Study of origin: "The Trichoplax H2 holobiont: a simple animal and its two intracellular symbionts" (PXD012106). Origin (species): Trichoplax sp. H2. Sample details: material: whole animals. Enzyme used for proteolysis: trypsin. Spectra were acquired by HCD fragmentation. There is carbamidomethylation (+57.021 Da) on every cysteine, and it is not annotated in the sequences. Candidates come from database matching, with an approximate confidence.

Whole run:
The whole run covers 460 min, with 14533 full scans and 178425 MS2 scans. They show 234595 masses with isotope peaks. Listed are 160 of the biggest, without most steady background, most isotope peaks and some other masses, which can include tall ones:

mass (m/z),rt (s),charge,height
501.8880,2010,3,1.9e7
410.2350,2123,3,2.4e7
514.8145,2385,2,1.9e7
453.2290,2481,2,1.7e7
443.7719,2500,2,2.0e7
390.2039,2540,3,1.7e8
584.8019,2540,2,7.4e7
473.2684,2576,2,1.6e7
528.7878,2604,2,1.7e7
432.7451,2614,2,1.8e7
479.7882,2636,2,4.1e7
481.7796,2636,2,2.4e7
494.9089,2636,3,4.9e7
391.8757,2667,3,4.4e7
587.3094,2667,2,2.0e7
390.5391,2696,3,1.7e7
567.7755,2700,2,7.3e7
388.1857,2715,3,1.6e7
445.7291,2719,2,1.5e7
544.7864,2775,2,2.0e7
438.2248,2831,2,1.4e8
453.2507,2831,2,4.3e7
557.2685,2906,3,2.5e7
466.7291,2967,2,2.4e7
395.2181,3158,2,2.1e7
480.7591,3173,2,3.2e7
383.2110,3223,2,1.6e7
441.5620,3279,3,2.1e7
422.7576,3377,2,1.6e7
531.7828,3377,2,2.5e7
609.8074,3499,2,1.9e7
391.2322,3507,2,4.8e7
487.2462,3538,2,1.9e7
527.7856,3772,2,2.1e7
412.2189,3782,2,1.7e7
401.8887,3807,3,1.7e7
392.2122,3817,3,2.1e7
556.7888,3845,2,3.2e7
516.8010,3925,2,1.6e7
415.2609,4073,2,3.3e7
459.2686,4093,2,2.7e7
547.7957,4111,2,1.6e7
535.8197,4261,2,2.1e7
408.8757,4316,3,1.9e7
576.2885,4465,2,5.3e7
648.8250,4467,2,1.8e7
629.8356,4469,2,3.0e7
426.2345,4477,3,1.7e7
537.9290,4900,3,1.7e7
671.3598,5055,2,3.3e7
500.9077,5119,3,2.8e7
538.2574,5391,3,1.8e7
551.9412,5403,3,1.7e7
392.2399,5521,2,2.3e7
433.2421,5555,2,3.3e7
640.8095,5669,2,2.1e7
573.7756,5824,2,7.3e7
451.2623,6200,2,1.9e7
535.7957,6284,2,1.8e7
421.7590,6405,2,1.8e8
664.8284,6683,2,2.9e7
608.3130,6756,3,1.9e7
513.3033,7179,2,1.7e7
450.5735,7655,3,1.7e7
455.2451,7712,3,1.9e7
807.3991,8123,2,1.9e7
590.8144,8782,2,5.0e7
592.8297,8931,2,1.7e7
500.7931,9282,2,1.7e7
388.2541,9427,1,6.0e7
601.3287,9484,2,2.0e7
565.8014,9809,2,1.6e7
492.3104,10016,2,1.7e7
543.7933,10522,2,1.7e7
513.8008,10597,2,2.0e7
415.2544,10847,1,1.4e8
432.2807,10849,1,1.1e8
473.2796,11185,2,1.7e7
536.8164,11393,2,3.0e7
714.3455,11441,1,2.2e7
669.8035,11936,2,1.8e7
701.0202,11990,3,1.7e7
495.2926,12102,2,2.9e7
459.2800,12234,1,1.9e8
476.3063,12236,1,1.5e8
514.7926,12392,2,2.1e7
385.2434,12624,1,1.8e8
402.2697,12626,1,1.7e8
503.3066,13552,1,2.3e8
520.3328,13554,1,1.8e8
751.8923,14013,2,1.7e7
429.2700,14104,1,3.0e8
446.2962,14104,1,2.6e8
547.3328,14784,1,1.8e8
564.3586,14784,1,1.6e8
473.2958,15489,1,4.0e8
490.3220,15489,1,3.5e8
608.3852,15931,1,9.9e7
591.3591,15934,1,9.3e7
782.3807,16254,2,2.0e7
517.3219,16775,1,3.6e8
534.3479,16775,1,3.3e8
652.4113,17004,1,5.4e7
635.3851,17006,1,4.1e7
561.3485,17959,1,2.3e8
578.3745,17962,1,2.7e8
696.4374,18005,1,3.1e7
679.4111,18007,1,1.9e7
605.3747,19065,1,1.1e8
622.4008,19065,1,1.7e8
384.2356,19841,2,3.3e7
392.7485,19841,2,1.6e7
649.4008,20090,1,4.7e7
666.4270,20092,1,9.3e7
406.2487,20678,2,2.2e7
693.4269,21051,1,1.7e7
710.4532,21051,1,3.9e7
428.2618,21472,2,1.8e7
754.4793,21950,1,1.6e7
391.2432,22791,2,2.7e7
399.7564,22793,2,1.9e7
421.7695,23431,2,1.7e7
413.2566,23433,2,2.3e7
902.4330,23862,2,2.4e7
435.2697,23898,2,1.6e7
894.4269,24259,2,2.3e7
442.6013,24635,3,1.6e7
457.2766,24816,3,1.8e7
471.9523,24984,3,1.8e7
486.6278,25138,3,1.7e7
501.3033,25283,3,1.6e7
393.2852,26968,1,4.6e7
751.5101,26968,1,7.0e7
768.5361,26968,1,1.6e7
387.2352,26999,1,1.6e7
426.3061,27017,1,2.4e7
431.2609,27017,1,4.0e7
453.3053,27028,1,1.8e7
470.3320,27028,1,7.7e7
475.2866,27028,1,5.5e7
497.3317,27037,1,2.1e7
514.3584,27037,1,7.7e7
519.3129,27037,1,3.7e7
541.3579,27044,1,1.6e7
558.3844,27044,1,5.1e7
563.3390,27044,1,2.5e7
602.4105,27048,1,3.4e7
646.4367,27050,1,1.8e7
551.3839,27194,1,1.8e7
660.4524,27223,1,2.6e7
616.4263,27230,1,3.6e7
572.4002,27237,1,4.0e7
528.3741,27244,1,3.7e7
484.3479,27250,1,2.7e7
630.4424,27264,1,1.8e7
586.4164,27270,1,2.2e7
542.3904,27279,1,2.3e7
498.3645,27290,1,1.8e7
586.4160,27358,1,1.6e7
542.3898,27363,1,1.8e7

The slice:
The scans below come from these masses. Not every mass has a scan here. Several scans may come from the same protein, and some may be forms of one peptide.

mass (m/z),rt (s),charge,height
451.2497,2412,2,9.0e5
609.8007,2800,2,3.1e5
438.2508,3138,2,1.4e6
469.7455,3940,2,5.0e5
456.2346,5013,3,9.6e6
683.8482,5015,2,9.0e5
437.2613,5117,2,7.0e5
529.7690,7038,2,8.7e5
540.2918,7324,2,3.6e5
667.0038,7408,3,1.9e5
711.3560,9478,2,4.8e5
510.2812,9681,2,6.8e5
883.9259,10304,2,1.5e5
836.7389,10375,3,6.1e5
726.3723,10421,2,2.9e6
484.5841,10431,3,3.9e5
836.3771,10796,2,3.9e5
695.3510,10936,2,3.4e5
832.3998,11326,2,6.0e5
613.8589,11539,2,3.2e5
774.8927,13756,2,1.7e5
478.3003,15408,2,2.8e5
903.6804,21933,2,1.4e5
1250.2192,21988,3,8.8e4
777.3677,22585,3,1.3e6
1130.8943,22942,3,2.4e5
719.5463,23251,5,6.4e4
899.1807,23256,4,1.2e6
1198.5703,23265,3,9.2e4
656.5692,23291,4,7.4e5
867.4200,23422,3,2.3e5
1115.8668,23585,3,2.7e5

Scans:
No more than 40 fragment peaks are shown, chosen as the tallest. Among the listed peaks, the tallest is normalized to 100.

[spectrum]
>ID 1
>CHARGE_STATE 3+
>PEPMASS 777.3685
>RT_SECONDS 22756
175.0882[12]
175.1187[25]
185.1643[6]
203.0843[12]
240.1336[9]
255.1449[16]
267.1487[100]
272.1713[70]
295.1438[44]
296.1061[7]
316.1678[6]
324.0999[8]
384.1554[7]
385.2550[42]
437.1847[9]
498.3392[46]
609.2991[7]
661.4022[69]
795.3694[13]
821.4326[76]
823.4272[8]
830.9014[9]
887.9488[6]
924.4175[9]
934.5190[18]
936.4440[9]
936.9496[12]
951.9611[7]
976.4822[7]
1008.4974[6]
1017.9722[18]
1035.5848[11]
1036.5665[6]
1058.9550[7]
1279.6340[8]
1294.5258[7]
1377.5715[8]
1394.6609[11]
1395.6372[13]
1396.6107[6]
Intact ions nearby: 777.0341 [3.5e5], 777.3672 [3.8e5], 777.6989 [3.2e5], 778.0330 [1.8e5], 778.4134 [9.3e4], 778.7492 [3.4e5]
Peptide matches: not identified

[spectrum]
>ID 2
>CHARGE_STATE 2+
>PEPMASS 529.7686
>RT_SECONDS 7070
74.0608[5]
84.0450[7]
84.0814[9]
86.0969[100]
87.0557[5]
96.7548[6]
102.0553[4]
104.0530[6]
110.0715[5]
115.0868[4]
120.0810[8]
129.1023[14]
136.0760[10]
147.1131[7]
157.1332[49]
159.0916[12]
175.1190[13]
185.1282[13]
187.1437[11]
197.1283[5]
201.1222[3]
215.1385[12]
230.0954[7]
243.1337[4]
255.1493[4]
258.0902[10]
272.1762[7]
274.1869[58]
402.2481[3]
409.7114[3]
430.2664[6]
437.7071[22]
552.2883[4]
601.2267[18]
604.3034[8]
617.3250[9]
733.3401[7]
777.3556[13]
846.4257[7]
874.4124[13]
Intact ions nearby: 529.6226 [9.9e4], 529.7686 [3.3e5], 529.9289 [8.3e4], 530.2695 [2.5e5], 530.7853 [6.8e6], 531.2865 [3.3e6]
Peptide matches:
* ALPCEVDVR, 99%
Fragment annotation: imm. E-H2O (84.0450), imm. L/I (86.0969), imm. E (102.0553), a2 (157.1332), y1 (175.1190), b2 (185.1282), internal PC-CO (230.0954), internal PC (258.0902), y2 (274.1869), y7++ (437.7071), internal PCEVD (601.2267), y5 (617.3250), y6 (777.3556), y7 (874.4124)

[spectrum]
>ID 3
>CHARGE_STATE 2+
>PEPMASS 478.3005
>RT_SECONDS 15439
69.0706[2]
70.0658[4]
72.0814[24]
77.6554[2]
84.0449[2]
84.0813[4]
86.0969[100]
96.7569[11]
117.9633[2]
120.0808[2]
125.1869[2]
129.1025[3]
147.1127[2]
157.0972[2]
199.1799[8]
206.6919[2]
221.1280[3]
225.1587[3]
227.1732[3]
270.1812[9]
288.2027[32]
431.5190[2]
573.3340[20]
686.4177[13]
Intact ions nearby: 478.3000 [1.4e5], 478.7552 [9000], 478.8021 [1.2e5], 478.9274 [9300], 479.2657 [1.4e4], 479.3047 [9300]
Peptide matches:
* VGILGIDIR, 95%
Fragment annotation: imm. V (72.0814), imm. L/I (86.0969), a2 (129.1025), b2 (157.0972), internal IL-CO (199.1799), internal IL (227.1732), b3 (270.1812), y2 (288.2027), y5 (573.3340), y6 (686.4177)

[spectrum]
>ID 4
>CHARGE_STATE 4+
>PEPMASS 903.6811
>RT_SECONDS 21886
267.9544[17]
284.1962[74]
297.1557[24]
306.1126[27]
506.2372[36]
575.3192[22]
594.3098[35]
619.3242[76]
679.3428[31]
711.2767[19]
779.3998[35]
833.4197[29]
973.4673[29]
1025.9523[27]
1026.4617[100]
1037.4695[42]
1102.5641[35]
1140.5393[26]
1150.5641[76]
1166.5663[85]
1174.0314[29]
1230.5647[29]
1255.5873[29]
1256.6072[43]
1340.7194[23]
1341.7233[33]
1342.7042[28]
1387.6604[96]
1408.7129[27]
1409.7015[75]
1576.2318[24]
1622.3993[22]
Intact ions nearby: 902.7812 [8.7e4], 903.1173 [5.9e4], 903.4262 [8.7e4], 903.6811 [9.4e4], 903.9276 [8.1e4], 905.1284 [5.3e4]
Peptide matches:
* AIVDCGFEHPSAVQHECIPQAILGM(ox)DVICQAK picked at isotope +2, 90%
Fragment annotation: b3 (284.1962), internal PQA (297.1557), y4 (506.2372), y5 (619.3242), y7 (833.4197), b18++ (1025.9523), b18++ M+1 (1026.4617), y9 (1037.4695), y10 (1150.5641), b21++ (1174.0314), b22++ (1230.5647)

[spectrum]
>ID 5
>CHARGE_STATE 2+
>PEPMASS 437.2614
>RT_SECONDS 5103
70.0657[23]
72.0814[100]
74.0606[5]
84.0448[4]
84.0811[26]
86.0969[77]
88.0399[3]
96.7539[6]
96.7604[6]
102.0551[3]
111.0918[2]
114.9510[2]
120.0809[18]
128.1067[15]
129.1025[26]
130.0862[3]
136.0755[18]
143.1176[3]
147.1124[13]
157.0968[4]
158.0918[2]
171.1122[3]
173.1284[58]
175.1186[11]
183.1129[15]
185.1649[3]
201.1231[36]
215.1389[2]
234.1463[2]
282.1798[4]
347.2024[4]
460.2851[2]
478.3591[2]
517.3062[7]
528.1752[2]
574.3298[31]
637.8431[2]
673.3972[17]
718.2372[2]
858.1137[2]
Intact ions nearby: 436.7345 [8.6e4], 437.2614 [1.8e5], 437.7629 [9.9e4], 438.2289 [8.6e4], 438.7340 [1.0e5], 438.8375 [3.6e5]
Peptide matches:
* VTVGGIATR, 99%
Fragment annotation: imm. V (72.0814), imm. T (74.0606), imm. L/I (86.0969), internal VG-CO (129.1025), internal GI-CO (143.1176), internal VG (157.0968), y1-NH3 (158.0918), internal GI (171.1122), a2 (173.1284), y1 (175.1186), b2-H2O (183.1129), b2 (201.1231), b3-H2O (282.1798), y3 (347.2024), y4 (460.2851), y5 (517.3062), y6 (574.3298), y7 (673.3972)

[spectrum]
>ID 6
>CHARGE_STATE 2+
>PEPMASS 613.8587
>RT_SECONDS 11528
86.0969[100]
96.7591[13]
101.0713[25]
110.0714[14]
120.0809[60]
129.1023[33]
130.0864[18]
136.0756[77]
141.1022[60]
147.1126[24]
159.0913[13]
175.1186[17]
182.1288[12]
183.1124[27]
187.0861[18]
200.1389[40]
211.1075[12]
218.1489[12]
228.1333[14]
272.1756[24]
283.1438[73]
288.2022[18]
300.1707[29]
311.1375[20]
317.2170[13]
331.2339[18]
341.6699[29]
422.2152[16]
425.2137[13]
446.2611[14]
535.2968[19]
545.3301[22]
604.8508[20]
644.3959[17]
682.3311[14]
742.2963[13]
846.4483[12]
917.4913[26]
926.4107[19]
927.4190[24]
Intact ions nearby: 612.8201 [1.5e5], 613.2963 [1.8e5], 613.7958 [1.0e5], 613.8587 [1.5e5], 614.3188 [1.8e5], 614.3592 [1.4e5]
Peptide matches:
* QVQNLVVDLAK, 99%
Fragment annotation: imm. L/I (86.0969), a1 (101.0713), y1-H2O (129.1023), y1-NH3 (130.0864), y1 (147.1126), a2 (200.1389), b2-NH3 (211.1075), y2 (218.1489), b2 (228.1333), y3 (331.2339), y4 (446.2611), y5 (545.3301), parent-H2O++ (604.8508), y6 (644.3959)

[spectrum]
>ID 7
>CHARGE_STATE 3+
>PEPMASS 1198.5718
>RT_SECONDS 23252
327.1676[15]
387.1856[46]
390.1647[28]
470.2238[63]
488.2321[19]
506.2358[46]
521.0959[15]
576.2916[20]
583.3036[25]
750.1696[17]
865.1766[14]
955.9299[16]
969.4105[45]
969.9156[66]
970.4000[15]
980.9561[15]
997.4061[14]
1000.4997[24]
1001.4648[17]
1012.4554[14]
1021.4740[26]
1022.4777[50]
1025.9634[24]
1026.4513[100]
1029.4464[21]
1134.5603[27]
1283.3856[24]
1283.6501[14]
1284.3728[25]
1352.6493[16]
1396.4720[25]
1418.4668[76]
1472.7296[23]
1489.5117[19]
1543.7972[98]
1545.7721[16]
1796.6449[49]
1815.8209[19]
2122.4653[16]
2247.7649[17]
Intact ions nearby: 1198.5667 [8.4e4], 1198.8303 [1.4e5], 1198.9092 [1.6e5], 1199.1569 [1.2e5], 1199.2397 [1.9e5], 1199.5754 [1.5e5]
Peptide matches:
* AIVDCGFEHPSAVQHECIPQAILGMDVICQAK, 60%
* another sequence or form, 40%
Fragment annotation: y4 (506.2358), b17++ (969.4105), b17++ M+1 (969.9156), y9 (1021.4740), b18++ (1025.9634), b9 (1029.4464), y10 (1134.5603), y14 (1543.7972)

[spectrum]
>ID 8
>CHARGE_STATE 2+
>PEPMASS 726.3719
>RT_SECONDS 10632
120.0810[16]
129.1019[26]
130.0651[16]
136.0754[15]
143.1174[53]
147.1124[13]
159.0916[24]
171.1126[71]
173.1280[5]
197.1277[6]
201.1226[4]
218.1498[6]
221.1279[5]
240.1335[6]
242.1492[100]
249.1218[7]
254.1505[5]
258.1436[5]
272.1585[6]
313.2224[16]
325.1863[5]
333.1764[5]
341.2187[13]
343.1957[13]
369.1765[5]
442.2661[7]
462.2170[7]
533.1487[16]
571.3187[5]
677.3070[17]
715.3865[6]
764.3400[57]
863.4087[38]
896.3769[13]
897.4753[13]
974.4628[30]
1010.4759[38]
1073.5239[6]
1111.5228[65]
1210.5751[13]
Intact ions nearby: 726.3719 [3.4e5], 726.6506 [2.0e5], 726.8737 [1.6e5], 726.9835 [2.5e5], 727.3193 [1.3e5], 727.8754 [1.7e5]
Peptide matches:
* GLAVTFVSSQEDAK, 99%
Fragment annotation: imm. F (120.0810), y1-H2O (129.1019), a2 (143.1174), y1 (147.1124), b2 (171.1126), y2-NH3 (201.1226), y2 (218.1498), internal TF-CO (221.1279), b3 (242.1492), internal TF (249.1218), internal AVT-H2O (254.1505), internal AVT (272.1585), a4 (313.2224), y3 (333.1764), b4 (341.2187), b5 (442.2661), y4 (462.2170), b6-H2O (571.3187), y6 (677.3070), y7 (764.3400), y8 (863.4087), y9 (1010.4759), y10 (1111.5228)

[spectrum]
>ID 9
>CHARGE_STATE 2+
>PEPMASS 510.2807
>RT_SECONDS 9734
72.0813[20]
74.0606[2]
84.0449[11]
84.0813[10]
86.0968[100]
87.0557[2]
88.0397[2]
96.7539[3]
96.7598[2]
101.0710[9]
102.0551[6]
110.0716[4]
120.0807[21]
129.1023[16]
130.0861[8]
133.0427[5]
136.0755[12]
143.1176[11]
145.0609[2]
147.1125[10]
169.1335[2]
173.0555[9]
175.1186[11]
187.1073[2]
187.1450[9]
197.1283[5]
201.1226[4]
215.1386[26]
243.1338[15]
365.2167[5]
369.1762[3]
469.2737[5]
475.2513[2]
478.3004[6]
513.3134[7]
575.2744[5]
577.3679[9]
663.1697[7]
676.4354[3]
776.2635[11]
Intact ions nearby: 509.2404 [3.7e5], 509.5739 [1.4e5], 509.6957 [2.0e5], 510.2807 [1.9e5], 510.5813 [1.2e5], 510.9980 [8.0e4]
Peptide matches:
* DGGNVVIFAK, 99%
Fragment annotation: imm. V (72.0813), imm. K-NH3 (84.0813), imm. L/I (86.0968), imm. N (87.0557), a1 (88.0397), imm. F (120.0807), y1-H2O (129.1023), y1-NH3 (130.0861), a2 (145.0609), y1 (147.1125), b2 (173.0555), y2-NH3 (201.1226), y3 (365.2167), y4 (478.3004), y5 (577.3679), y6 (676.4354)

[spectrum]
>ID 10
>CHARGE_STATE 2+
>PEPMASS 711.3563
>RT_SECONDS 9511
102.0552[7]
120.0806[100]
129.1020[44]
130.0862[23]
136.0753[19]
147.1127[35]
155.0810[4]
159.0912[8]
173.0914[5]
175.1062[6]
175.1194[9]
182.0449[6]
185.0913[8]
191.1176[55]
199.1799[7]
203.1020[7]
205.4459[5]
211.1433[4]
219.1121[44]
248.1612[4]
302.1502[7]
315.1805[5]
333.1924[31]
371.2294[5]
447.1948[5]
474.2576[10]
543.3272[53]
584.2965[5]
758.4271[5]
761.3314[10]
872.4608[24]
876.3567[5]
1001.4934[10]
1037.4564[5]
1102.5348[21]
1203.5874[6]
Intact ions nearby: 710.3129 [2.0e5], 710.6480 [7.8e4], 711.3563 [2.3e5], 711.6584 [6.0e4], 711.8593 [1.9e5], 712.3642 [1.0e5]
Peptide matches:
* FATTENNTPIWK, 99%
Fragment annotation: imm. E (102.0552), imm. F (120.0806), y1-H2O (129.1020), y1-NH3 (130.0862), y1 (147.1127), internal AT-H2O (155.0810), imm. W (159.0912), internal AT (173.0914), internal TT-CO (175.1062), internal TT-H2O (185.0913), a2 (191.1176), internal TT (203.1020), internal PI (211.1433), b2 (219.1121), b3-H2O (302.1502), y2-H2O (315.1805), y2 (333.1924), y4 (543.3272), y6 (758.4271), y7 (872.4608), y8 (1001.4934), y9 (1102.5348), y10 (1203.5874)

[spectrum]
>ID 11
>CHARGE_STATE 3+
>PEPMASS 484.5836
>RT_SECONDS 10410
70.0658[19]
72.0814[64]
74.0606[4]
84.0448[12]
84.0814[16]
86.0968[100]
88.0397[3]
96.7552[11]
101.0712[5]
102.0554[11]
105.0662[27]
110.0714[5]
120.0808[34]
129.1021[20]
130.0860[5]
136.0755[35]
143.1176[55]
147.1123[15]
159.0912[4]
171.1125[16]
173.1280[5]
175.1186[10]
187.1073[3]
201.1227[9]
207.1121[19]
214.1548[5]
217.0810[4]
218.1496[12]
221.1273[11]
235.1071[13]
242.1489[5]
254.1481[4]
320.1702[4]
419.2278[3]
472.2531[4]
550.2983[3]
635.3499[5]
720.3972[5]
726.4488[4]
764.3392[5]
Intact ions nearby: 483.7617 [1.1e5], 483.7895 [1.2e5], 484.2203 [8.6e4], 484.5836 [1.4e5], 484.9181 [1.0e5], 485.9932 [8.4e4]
The same neutral mass as scan 8, at another charge, but 4 min earlier. Recurring here: scan 8's b2, b3, y1, y2 and y7.
Peptide matches:
* GLAVTFVSSQEDAK, 90%
Fragment annotation: imm. V (72.0814), y1++ (74.0606), imm. E-H2O (84.0448), imm. K-NH3 (84.0814), imm. L/I (86.0968), imm. D (88.0397), imm. Q (101.0712), imm. E (102.0554), imm. F (120.0808), y1-H2O (129.1021), y1-NH3 (130.0860), a2 (143.1176), y1 (147.1123), b2 (171.1125), internal VS (187.1073), y2-NH3 (201.1227), a3 (214.1548), y2 (218.1496), b3 (242.1489), internal AVTF (419.2278), y7 (764.3392)

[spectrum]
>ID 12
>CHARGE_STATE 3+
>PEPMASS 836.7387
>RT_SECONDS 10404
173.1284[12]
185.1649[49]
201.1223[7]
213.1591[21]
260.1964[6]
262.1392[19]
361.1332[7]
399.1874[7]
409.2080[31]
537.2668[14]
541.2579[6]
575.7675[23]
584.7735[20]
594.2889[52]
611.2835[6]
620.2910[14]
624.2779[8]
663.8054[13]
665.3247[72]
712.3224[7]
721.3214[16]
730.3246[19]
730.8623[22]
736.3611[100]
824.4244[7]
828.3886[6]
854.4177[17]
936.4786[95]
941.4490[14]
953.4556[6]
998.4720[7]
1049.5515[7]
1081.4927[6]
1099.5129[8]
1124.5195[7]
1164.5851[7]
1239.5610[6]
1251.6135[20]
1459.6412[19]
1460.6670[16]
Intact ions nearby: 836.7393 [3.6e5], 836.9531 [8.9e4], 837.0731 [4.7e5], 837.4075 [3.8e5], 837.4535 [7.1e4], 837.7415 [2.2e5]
Peptide matches:
* VLTAAHCTSGTSASDITVAAGQFDK, 99%
Fragment annotation: internal TV-CO (173.1284), a2 (185.1649), internal TV (201.1223), b2 (213.1591), y2 (262.1392), internal SASD (361.1332), y3 (409.2080), y4 (537.2668), b11-H2O++ (541.2579), b12-H2O++ (584.7735), y5 (594.2889), b13-H2O++ (620.2910), b14-H2O++ (663.8054), y6 (665.3247), b15-H2O++ (721.3214), b15++ (730.3246), y7 (736.3611), b17-H2O++ (828.3886), b8 (854.4177), y9 (936.4786), b9 (941.4490), b10 (998.4720), y10 (1049.5515), b11 (1099.5129), y11 (1164.5851), y12 (1251.6135), b15 (1459.6412)

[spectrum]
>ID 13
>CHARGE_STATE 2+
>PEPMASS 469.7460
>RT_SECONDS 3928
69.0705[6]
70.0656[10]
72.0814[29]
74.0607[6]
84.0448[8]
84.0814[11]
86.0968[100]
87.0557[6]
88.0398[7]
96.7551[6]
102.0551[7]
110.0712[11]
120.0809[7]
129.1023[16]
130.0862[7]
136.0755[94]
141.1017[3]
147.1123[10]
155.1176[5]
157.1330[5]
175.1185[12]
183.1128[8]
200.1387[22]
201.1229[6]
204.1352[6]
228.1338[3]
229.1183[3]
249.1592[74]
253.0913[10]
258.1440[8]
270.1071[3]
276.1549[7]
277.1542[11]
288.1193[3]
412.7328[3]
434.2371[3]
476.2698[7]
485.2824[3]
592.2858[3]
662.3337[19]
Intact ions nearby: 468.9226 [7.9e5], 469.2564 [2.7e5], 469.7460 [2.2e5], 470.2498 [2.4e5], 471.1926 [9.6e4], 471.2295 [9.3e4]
Peptide matches:
* YIADTVEK, 65%
* another sequence or form, 35%
Fragment annotation: imm. V (72.0814), imm. T (74.0607), imm. E-H2O (84.0448), imm. K-NH3 (84.0814), imm. L/I (86.0968), imm. D (88.0398), imm. E (102.0551), y1-H2O (129.1023), y1-NH3 (130.0862), imm. Y (136.0755), y1 (147.1123), internal TV-H2O (183.1128), internal TV (201.1229), internal VE (229.1183), a2 (249.1592), y2-H2O (258.1440), internal ADT-H2O (270.1071), y2 (276.1549), b2 (277.1542), internal ADT (288.1193), y4 (476.2698), y6 (662.3337)

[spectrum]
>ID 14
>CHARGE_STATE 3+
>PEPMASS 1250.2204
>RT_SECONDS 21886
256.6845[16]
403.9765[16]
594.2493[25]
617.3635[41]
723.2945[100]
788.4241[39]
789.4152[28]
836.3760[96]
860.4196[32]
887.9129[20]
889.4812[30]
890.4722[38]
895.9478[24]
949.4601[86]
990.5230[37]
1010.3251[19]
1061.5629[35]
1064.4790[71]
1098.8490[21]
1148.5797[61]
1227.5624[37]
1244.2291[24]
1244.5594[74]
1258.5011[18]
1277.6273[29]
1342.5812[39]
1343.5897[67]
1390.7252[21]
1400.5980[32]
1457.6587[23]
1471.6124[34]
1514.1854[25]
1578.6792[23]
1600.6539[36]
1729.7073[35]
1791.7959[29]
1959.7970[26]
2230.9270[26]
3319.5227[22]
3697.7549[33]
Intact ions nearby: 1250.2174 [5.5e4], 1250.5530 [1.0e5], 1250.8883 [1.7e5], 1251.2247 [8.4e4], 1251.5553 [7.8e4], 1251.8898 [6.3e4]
Peptide matches:
* (ac)-AEVDHELLDYDEEENDAAEELESATTGNNKEVK, 99%
Fragment annotation: b5 (594.2493), y5 (617.3635), b6 (723.2945), y7 (788.4241), b7 (836.3760), y16++ (860.4196), y8 (889.4812), y17++ (895.9478), b8 (949.4601), y9 (990.5230), y10 (1061.5629), b9 (1064.4790), y11 (1148.5797), b10 (1227.5624), parent-H2O+++ (1244.2291), parent-NH3+++ (1244.5594), y12 (1277.6273), b11 (1342.5812), y13 (1390.7252), y25++ (1400.5980), b12 (1471.6124), b13 (1600.6539), b14 (1729.7073)

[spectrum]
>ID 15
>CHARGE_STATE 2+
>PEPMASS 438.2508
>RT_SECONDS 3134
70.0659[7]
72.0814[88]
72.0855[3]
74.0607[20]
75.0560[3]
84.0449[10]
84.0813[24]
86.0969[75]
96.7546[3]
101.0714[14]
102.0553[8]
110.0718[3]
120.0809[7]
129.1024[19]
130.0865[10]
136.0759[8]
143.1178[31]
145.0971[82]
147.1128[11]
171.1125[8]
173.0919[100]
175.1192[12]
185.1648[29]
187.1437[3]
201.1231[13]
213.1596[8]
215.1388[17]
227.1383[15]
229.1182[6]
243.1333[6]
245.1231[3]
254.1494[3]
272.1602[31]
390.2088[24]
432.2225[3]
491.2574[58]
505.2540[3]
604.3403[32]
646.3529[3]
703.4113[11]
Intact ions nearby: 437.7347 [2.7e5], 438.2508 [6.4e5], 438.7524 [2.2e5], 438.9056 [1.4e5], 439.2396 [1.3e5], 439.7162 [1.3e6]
Peptide matches:
* TAVITGASR, 99%
Fragment annotation: imm. V (72.0814), a1 (74.0607), imm. L/I (86.0969), internal AV-CO (143.1178), a2 (145.0971), internal AV (171.1125), b2 (173.0919), y1 (175.1192), internal VI-CO (185.1648), internal IT-CO (187.1437), internal VI (213.1596), internal IT (215.1388), y2-NH3 (245.1231), b3-H2O (254.1494), b3 (272.1602), y4 (390.2088), y5 (491.2574), y6 (604.3403), y7 (703.4113)

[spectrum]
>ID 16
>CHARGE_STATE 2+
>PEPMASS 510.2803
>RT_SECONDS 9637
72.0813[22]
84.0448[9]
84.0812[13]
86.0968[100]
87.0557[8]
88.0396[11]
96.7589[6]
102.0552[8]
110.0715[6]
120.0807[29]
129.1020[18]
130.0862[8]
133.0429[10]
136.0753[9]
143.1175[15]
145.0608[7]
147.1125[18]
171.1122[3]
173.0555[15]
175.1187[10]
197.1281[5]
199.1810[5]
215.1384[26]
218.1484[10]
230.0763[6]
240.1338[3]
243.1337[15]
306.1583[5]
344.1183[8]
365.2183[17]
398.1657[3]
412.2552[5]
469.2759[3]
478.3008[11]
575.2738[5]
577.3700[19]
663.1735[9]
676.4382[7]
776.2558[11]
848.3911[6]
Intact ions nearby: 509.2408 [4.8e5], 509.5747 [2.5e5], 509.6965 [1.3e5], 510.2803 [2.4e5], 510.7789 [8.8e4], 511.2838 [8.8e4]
The same precursor as scan 9, but 2 min earlier. Recurring here: scan 9's b2, y1, y3, y4, y5 and y6.
Peptide matches:
* DGGNVVIFAK, 99%
Fragment annotation: imm. V (72.0813), imm. K-NH3 (84.0812), imm. L/I (86.0968), imm. N (87.0557), a1 (88.0396), imm. F (120.0807), y1-H2O (129.1020), y1-NH3 (130.0862), a2 (145.0608), y1 (147.1125), b2 (173.0555), y2 (218.1484), b3 (230.0763), b4 (344.1183), y3 (365.2183), y4 (478.3008), y5 (577.3700), y6 (676.4382)

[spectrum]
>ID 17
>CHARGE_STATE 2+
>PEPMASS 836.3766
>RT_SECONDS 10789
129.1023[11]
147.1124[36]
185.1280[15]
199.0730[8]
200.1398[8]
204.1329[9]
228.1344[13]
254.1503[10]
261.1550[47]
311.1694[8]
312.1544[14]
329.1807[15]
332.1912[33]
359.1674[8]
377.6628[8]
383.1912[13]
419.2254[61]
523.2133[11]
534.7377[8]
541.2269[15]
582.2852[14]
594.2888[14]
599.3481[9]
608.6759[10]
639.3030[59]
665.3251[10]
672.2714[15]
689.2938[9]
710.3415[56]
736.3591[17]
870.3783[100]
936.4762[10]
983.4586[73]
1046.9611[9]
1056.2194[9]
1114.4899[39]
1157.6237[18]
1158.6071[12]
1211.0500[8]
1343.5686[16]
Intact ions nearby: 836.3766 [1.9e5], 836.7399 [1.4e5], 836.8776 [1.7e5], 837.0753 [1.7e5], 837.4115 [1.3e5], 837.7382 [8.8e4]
Peptide matches:
* GGITDNMLCAGYSAGGK, 99%
Fragment annotation: y1-H2O (129.1023), y1 (147.1124), a3 (200.1398), y2 (204.1329), b3 (228.1344), y3 (261.1550), b4-H2O (311.1694), b4 (329.1807), y4 (332.1912), y5 (419.2254), b6-NH3 (541.2269), y6 (582.2852), y7 (639.3030), b7-NH3 (672.2714), b7 (689.2938), y8 (710.3415), y9 (870.3783), y10 (983.4586), y11 (1114.4899), y13 (1343.5686)

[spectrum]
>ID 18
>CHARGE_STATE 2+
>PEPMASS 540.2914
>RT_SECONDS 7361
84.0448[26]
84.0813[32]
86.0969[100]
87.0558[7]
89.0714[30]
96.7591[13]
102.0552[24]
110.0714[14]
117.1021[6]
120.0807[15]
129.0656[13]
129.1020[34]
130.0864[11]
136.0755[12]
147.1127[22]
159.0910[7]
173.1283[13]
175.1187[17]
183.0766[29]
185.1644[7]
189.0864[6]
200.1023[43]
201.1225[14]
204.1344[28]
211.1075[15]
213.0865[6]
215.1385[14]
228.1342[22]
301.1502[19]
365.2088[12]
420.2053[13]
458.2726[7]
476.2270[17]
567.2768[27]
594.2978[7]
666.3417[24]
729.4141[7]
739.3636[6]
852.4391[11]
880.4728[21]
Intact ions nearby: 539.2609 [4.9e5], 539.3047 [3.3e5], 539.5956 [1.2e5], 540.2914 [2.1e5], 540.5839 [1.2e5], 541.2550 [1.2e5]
Peptide matches:
* AQTLVFTDGK, 99%
Fragment annotation: imm. Q-NH3 (84.0448), imm. K-NH3 (84.0813), imm. L/I (86.0969), imm. F (120.0807), y1-H2O (129.1020), y1-NH3 (130.0864), y1 (147.1127), b2-NH3 (183.0766), b2 (200.1023), y2 (204.1344), internal TL (215.1385), b3 (301.1502), y4 (420.2053), y5 (567.2768), y6 (666.3417), y8 (880.4728)

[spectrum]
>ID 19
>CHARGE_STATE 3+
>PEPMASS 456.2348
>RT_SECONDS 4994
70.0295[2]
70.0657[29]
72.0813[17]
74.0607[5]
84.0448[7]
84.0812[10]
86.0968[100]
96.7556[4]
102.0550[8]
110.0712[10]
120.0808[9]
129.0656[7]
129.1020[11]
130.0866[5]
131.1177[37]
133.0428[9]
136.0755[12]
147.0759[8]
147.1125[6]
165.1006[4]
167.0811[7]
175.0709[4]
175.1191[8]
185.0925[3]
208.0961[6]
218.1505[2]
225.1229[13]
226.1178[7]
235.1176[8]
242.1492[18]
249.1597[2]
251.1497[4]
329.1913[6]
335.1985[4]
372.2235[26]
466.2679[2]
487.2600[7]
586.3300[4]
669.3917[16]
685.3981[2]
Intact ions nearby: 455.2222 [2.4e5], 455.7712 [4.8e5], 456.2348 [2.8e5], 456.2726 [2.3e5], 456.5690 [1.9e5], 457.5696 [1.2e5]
Peptide matches:
* SSCPHIVVGTPGR, 99%
Fragment annotation: imm. P (70.0657), imm. V (72.0813), imm. T (74.0607), imm. L/I (86.0968), imm. H (110.0712), imm. C(cam) (133.0428), a2 (147.0759), y3++ (165.1006), b2 (175.0709), y1 (175.1191), internal PH (235.1176), internal HI (251.1497), y3 (329.1913), y5 (487.2600), y6 (586.3300), y7 (685.3981)

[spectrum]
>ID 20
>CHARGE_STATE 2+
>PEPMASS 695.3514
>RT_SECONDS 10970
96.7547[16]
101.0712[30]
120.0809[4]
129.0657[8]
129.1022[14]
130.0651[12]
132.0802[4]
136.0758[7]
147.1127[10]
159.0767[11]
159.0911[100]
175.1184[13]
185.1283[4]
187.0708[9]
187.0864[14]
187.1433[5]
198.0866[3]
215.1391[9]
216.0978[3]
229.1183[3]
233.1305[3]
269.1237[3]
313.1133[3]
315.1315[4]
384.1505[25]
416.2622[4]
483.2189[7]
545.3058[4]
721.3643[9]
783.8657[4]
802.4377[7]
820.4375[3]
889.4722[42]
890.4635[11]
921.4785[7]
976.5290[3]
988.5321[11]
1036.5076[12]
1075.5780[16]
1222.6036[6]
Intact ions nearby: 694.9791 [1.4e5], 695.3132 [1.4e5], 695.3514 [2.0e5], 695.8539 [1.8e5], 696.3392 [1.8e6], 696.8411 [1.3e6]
Peptide matches:
* DAQSVSSAVEAAVR, 99%
Fragment annotation: imm. Q (101.0712), a2 (159.0767), y1 (175.1184), b2 (187.0708), b3 (315.1315), b4-H2O (384.1505), y4 (416.2622), b5-H2O (483.2189), y5 (545.3058), y8 (802.4377), y9 (889.4722), y10 (988.5321), y11 (1075.5780)

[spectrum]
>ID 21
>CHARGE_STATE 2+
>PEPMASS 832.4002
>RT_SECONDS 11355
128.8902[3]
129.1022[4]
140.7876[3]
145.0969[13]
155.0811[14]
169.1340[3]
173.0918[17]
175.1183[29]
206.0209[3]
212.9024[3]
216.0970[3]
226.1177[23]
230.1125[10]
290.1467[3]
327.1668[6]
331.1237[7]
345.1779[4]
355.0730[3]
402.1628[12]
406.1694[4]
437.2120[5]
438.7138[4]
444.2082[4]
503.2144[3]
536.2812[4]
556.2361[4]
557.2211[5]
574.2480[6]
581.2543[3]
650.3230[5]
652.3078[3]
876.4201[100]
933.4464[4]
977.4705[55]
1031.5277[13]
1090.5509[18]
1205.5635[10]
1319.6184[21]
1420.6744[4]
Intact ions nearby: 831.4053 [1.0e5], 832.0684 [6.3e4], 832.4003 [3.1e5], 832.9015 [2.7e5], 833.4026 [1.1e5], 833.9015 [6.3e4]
Peptide matches:
* ATATNDITPENVFDR, 99%
Fragment annotation: a2 (145.0969), b2-H2O (155.0811), b2 (173.0918), y1 (175.1183), internal TN (216.0970), b3-H2O (226.1177), y2 (290.1467), b4-H2O (327.1668), internal TND (331.1237), b4 (345.1779), internal ATND (402.1628), y3 (437.2120), y7++ (438.7138), internal TNDI (444.2082), y4 (536.2812), b6-H2O (556.2361), b6-NH3 (557.2211), b6 (574.2480), y5 (650.3230), y7 (876.4201), y8 (977.4705), y9 (1090.5509), y10 (1205.5635), y11 (1319.6184), y12 (1420.6744)

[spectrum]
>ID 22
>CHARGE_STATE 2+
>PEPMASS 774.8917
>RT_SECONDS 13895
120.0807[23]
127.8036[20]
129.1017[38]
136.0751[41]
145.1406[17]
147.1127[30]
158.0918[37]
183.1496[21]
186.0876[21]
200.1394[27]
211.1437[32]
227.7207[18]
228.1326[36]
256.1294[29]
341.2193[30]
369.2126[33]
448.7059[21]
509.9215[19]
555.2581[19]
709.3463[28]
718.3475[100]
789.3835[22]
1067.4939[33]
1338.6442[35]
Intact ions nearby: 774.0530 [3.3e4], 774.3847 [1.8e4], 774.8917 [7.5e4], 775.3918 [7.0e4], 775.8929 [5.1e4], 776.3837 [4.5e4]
Peptide matches:
* LPGTIYDAAEEIEK, 90%
Fragment annotation: y1-H2O (129.1017), imm. Y (136.0751), y1 (147.1127), a2 (183.1496), b2 (211.1437), internal PGT (256.1294), a4 (341.2193), b4 (369.2126), y13-H2O++ (709.3463), y6 (718.3475), y7 (789.3835), y9 (1067.4939), y12 (1338.6442)

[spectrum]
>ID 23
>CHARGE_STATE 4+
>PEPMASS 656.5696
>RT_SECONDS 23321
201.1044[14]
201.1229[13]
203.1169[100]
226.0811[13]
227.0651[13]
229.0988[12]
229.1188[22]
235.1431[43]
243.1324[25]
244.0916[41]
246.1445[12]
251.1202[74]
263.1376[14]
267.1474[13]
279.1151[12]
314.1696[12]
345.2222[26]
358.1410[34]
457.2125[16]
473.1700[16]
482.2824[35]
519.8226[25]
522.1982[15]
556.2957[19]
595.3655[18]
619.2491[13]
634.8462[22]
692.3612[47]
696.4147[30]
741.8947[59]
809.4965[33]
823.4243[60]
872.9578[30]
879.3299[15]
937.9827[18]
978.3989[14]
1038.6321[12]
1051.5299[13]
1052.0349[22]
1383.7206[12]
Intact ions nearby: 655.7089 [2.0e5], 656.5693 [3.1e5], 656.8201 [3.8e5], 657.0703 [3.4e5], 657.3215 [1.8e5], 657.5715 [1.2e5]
Peptide matches:
* FMQDPMEVYVDDDTKLTLHGLR, 99%
Fragment annotation: internal PM-CO (201.1044), internal EV-CO (201.1229), internal PM (229.0988), internal EV (229.1188), internal VY-CO (235.1431), internal QD (244.0916), a2 (251.1202), internal VY (263.1376), b2 (279.1151), y3 (345.2222), internal PME (358.1410), internal DPME (473.1700), y4 (482.2824), y9++ (519.8226), b4 (522.1982), y5 (595.3655), b5 (619.2491), y11++ (634.8462), y12++ (692.3612), y6 (696.4147), y13++ (741.8947), y7 (809.4965), y14++ (823.4243), y15++ (872.9578), b7 (879.3299), b8 (978.3989), y9 (1038.6321), y18++ (1051.5299), y18++ M+1 (1052.0349), y12 (1383.7206)

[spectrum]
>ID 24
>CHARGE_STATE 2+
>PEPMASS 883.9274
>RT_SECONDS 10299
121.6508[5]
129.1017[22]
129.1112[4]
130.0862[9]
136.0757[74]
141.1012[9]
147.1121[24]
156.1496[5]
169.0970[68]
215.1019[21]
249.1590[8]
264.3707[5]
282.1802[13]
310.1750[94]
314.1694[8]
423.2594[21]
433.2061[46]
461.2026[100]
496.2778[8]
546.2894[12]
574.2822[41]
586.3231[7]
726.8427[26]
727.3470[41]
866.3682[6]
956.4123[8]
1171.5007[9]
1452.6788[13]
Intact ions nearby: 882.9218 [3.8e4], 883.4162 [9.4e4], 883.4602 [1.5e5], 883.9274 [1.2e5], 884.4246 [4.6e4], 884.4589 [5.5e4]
Peptide matches:
* VDVPAITNTECNAAYK picked at isotope +1, 90%
Fragment annotation: y1-H2O (129.1017), y1-NH3 (130.0862), imm. Y (136.0757), internal PA-CO (141.1012), y1 (147.1121), internal PA (169.0970), b2 (215.1019), internal PAI (282.1802), y2 (310.1750), b3 (314.1694), y13++ (726.8427), y13++ M+1 (727.3470), y8 (956.4123), y10 (1171.5007), y13 (1452.6788)

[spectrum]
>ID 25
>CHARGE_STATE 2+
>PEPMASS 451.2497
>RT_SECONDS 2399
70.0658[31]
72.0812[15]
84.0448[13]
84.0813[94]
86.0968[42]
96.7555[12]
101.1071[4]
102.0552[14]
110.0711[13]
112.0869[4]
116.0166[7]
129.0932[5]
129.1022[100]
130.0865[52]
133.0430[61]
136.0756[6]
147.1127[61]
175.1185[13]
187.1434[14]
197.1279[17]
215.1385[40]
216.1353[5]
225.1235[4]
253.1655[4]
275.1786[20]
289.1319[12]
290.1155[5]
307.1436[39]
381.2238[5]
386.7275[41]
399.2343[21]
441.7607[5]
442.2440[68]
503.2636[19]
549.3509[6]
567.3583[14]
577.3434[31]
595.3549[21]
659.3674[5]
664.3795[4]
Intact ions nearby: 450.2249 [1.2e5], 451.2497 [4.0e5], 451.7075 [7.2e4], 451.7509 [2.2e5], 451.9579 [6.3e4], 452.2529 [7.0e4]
Peptide matches:
* EIRPVCK, 99%
Fragment annotation: imm. P (70.0658), imm. V (72.0812), imm. E-H2O (84.0448), imm. K-NH3 (84.0813), imm. L/I (86.0968), imm. K (101.1071), a1 (102.0552), imm. R-NH3 (112.0869), y1-H2O (129.1022), y1-NH3 (130.0865), imm. C(cam) (133.0430), y1 (147.1127), internal PV (197.1279), a2 (215.1385), b2-H2O (225.1235), y2-H2O (289.1319), y2-NH3 (290.1155), y2 (307.1436), b3-H2O (381.2238), y6++ (386.7275), b3 (399.2343), parent-H2O++ (442.2440), y4 (503.2636), a5 (567.3583), b5-H2O (577.3434), b5 (595.3549), y5 (659.3674)

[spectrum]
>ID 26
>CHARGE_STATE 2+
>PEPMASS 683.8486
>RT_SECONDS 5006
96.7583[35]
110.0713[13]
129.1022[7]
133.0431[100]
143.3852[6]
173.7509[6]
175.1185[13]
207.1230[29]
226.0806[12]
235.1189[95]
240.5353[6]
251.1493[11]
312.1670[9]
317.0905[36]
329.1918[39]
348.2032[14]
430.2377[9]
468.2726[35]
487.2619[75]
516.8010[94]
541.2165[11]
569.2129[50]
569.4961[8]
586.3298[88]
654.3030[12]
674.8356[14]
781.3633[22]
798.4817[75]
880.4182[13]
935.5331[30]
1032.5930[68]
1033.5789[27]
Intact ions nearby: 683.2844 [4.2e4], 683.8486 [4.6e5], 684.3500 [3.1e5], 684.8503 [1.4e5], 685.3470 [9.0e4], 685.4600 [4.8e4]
Same neutral mass as scan 19, at another charge and at about the same time. The peaks in common include scan 19's y1, y3, y5 and y6.
Peptide matches:
* SSCPHIVVGTPGR, 99%
Fragment annotation: imm. H (110.0713), imm. C(cam) (133.0431), y1 (175.1185), internal PH-CO (207.1230), internal PH (235.1189), internal HI (251.1493), y3-NH3 (312.1670), b3-H2O (317.0905), y3 (329.1918), internal PHI (348.2032), y4 (430.2377), y9++ (468.2726), y5 (487.2619), y10++ (516.8010), a5 (541.2165), b5 (569.2129), y6 (586.3298), parent-H2O++ (674.8356), b7 (781.3633), y8 (798.4817), y9 (935.5331), y10 (1032.5930)

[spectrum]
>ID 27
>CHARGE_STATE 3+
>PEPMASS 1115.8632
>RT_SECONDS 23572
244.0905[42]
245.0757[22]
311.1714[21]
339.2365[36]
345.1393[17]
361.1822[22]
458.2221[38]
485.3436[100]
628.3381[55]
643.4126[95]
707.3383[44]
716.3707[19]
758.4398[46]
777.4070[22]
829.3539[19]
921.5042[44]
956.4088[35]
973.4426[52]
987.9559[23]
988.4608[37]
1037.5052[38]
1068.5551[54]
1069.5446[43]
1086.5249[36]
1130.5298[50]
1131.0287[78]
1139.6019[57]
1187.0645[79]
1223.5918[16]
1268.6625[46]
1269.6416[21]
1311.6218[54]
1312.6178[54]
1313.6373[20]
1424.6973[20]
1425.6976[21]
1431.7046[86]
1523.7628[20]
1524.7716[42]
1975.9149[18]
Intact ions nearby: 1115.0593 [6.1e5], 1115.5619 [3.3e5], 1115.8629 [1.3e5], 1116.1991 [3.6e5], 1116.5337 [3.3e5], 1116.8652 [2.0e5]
Peptide matches:
* LTNECQNILGEVGEDEIYEAFYDGTPLKK, 90%
Fragment annotation: internal NE (244.0905), internal ED (245.0757), b3-H2O (311.1714), internal PLK (339.2365), internal TNE (345.1393), b4 (458.2221), y4 (485.3436), y6 (643.4126), y12++ (716.3707), y7 (758.4398), y8 (921.5042), b8-NH3 (956.4088), b8 (973.4426), y17++ (987.9559), y17++ M+1 (988.4608), y18++ (1037.5052), y9 (1068.5551), b9 (1086.5249), y20++ (1130.5298), y20++ M+1 (1131.0287), y10 (1139.6019), y21++ (1187.0645), y11 (1268.6625), y12 (1431.7046)

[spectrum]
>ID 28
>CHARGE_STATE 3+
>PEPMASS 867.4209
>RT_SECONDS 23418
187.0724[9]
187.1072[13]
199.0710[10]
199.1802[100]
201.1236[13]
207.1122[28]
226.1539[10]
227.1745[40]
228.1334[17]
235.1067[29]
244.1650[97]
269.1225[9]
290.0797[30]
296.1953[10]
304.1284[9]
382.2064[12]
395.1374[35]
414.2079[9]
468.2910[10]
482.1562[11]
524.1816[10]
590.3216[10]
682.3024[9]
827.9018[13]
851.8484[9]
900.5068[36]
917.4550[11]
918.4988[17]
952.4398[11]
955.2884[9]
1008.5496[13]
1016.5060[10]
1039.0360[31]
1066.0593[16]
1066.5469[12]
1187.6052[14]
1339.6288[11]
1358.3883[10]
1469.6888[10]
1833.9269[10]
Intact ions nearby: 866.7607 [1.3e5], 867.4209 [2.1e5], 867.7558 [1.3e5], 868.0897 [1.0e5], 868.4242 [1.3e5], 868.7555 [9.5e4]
Peptide matches:
* YACEPGNLLLADAFINIDHNDPK, 90%
Fragment annotation: a2 (207.1122), y2-H2O (226.1539), b2 (235.1067), y2 (244.1650), internal PGN (269.1225), internal PGNL (382.2064), b3 (395.1374), b4 (524.1816), y8 (952.4398), y19++ (1039.0360), y13 (1469.6888)

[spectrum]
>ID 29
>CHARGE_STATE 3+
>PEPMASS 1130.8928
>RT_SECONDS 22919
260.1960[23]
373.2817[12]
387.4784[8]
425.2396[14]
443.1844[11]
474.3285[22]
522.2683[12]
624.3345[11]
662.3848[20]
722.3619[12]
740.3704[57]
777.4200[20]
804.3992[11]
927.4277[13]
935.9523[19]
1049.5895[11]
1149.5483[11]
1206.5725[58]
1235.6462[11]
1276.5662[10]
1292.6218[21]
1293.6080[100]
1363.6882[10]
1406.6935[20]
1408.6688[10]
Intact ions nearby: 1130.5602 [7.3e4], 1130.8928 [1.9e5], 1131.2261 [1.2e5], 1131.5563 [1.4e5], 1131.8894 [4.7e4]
Peptide matches:
* FAPSHTVPVLDAQQDYTLISGEENN(deam)GMTILK picked at isotope +1, 90%
Fragment annotation: y2 (260.1960), y3 (373.2817), internal PVLD (425.2396), y4 (474.3285), internal PSHTV (522.2683), internal PVLDAQ (624.3345), y6 (662.3848), b7-H2O (722.3619), b7 (740.3704), y7 (777.4200), b17-NH3++ (927.4277), b17++ (935.9523), b10 (1049.5895), y10 (1149.5483), y11 (1206.5725), b12 (1235.6462), y12-NH3 (1276.5662), y12 (1293.6080), b13 (1363.6882), y13 (1406.6935)

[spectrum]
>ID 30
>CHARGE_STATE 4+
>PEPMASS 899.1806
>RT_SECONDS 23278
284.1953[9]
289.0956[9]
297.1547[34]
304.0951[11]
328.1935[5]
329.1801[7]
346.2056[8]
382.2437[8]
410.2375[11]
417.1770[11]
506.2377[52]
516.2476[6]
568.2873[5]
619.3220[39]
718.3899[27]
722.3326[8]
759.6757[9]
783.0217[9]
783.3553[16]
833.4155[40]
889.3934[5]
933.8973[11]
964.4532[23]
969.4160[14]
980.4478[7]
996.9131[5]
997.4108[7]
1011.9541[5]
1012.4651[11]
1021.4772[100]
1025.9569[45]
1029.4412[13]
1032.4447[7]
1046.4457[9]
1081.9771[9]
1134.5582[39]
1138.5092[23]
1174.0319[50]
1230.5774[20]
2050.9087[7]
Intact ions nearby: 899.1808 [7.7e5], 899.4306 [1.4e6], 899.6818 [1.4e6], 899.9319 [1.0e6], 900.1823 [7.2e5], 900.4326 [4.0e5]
Peptide matches:
* AIVDCGFEHPSAVQHECIPQAILGMDVICQAK, 90%
Fragment annotation: b3 (284.1953), internal CQ (289.0956), internal PQA (297.1547), internal GMD (304.0951), y3-NH3 (329.1801), y3 (346.2056), internal IPQA (410.2375), internal LGMD (417.1770), y4 (506.2377), y5 (619.3220), y6 (718.3899), b21+++ (783.0217), b21+++ M+1 (783.3553), y7 (833.4155), b16++ (889.3934), y8 (964.4532), b17++ (969.4160), y9 (1021.4772), b18++ (1025.9569), b9 (1029.4412), y10 (1134.5582), b20++ (1138.5092), b21++ (1174.0319), b22++ (1230.5774), b18 (2050.9087)

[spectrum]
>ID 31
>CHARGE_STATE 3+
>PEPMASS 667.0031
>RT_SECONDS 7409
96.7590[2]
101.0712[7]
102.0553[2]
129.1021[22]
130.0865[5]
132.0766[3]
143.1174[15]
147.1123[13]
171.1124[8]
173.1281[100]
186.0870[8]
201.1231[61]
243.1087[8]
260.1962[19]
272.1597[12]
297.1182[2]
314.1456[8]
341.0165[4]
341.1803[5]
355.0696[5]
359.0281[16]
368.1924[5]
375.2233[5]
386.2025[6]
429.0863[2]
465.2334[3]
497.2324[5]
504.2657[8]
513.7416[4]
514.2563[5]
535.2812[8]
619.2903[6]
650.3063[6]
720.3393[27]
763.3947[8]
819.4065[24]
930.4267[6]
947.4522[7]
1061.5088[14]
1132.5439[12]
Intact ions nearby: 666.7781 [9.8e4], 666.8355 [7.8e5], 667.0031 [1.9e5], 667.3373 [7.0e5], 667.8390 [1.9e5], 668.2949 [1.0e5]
Peptide matches:
* KYDTGDSKDLLIDTGTTR, 60%
* another sequence or form, 40%
Fragment annotation: y5 (535.2812), y6 (650.3063), y7 (763.3947)
Likely interfering peptide: SLANQVTDEDLK (2+, m/z 666.84): y1 (147.1123), b2 (201.1231), y2 (260.1962), b3 (272.1597), y3 (375.2233), b4 (386.2025), y4 (504.2657), y5 (619.2903), y6 (720.3393), y7 (819.4065), y9 (1061.5088), y10 (1132.5439)

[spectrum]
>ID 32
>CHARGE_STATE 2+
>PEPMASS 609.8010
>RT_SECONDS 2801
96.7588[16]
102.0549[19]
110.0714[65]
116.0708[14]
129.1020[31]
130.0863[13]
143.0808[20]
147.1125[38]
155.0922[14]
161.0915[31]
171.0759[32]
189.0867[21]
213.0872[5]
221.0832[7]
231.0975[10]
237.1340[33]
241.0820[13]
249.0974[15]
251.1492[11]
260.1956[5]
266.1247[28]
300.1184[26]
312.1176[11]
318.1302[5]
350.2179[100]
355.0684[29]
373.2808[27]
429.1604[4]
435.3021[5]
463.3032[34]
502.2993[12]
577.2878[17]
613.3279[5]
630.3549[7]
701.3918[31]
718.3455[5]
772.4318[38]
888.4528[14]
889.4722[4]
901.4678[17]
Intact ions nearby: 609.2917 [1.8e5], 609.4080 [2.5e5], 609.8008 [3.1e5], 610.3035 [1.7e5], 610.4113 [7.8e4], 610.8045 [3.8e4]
Peptide matches:
* MWEINNINGK, 90%
Fragment annotation: imm. E (102.0549), y1-H2O (129.1020), y1-NH3 (130.0863), y1 (147.1125), b2-H2O (300.1184), b2 (318.1302), b3-H2O (429.1604), y7 (772.4318), y8 (901.4678)

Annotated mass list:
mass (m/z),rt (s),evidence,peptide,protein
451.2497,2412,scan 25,EIRPVCK,RNA helicase (B3RP53)
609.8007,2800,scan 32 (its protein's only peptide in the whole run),MWEINNINGK,Ig-like domain-containing protein (B3RNX0) (rests on one peptide)
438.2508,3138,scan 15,TAVITGASR,Hydroxysteroid dehydrogenase-like protein 2 (B3S3Y5)
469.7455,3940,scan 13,YIADTVEK (uncertain),"Alpha-2-macroglobulin domain-containing protein (B3RVT6), if the peptide is right"
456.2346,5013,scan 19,SSCPHIVVGTPGR,RNA helicase (B3RP53)
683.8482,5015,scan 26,SSCPHIVVGTPGR,RNA helicase (B3RP53)
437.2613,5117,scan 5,VTVGGIATR,DOMON domain-containing protein (B3RUZ5)
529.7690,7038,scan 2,ALPCEVDVR,Hydroxysteroid dehydrogenase-like protein 2 (B3S3Y5)
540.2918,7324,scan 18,AQTLVFTDGK,Alpha-2-macroglobulin domain-containing protein (B3RVT6)
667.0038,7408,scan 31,KYDTGDSKDLLIDTGTTR (uncertain),"DOMON domain-containing protein (B3RUZ5), if the peptide is right"
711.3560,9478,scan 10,FATTENNTPIWK,Alpha-2-macroglobulin domain-containing protein (B3RVT6)
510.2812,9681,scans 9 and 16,DGGNVVIFAK,Hydroxysteroid dehydrogenase-like protein 2 (B3S3Y5)
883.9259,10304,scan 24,VDVPAITNTECNAAYK picked at isotope +1,Peptidase S1 domain-containing protein (B3SEF1)
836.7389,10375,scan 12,VLTAAHCTSGTSASDITVAAGQFDK,Peptidase S1 domain-containing protein (B3SEF1)
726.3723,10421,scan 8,GLAVTFVSSQEDAK,RNA helicase (B3RP53)
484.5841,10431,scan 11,GLAVTFVSSQEDAK,RNA helicase (B3RP53)
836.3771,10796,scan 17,GGITDNMLCAGYSAGGK,Peptidase S1 domain-containing protein (B3SEF1)
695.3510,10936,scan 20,DAQSVSSAVEAAVR,Hydroxysteroid dehydrogenase-like protein 2 (B3S3Y5)
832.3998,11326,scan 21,ATATNDITPENVFDR,Alpha-2-macroglobulin domain-containing protein (B3RVT6)
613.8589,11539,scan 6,QVQNLVVDLAK,Alpha-2-macroglobulin domain-containing protein (B3RVT6)
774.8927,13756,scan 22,LPGTIYDAAEEIEK,Hydroxysteroid dehydrogenase-like protein 2 (B3S3Y5)
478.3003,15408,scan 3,VGILGIDIR,Alpha-2-macroglobulin domain-containing protein (B3RVT6)
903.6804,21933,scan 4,AIVDCGFEHPSAVQHECIPQAILGM(ox)DVICQAK picked at isotope +2,RNA helicase (B3RP53)
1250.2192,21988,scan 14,(ac)-AEVDHELLDYDEEENDAAEELESATTGNNKEVK,RNA helicase (B3RP53)
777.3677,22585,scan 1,unknown,-
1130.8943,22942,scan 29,FAPSHTVPVLDAQQDYTLISGEENN(deam)GMTILK picked at isotope +1,DOMON domain-containing protein (B3RUZ5)
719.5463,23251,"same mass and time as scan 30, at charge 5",AIVDCGFEHPSAVQHECIPQAILGMDVICQAK,RNA helicase (B3RP53)
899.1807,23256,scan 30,AIVDCGFEHPSAVQHECIPQAILGMDVICQAK,RNA helicase (B3RP53)
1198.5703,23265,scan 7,AIVDCGFEHPSAVQHECIPQAILGMDVICQAK (uncertain),"RNA helicase (B3RP53), if the peptide is right"
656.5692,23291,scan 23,FMQDPMEVYVDDDTKLTLHGLR,RNA helicase (B3RP53)
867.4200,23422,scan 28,YACEPGNLLLADAFINIDHNDPK,Hydroxysteroid dehydrogenase-like protein 2 (B3S3Y5)
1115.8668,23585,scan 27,LTNECQNILGEVGEDEIYEAFYDGTPLKK,DUF3456 domain-containing protein (B3SCF8)

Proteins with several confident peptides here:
- Scans 2, 9, 15, 16, 20, 22 and 28: 6 peptides of Hydroxysteroid dehydrogenase-like protein 2 (TRIADDRAFT_58889, B3S3Y5, Trichoplax adhaerens). These scans cover residues 11-19, 32-41, 49-62, 67-89 and 260-282 of its 298 residues.
- Scans 3, 6, 10, 18 and 21: 5 peptides of Alpha-2-macroglobulin domain-containing protein (TRIADDRAFT_63880, B3RVT6, Trichoplax adhaerens). These scans cover residues 559-567, 571-585, 623-632, 846-856 and 1099-1110 of its 1393 residues. Scan 13 may belong here too.
- Scans 4, 8, 11, 14, 19, 23, 25, 26 and 30: 6 peptides of RNA helicase (TRIADDRAFT_63649, B3RP53, Trichoplax adhaerens). These scans cover residues 2-34, 57-88, 161-173, 232-238, 240-261 and 383-396 of its 425 residues. Scan 7 may belong here too.
- Scans 5 and 29: 2 peptides of DOMON domain-containing protein (TRIADDRAFT_37522, B3RUZ5, Trichoplax adhaerens). These scans cover residues 94-124 and 456-464 of its 613 residues. Scan 31 may belong here too.
- Scans 12, 17 and 24: 3 peptides of Peptidase S1 domain-containing protein (TRIADDRAFT_63449, B3SEF1, Trichoplax adhaerens). These scans cover residues 65-89 and 170-202 of its 242 residues.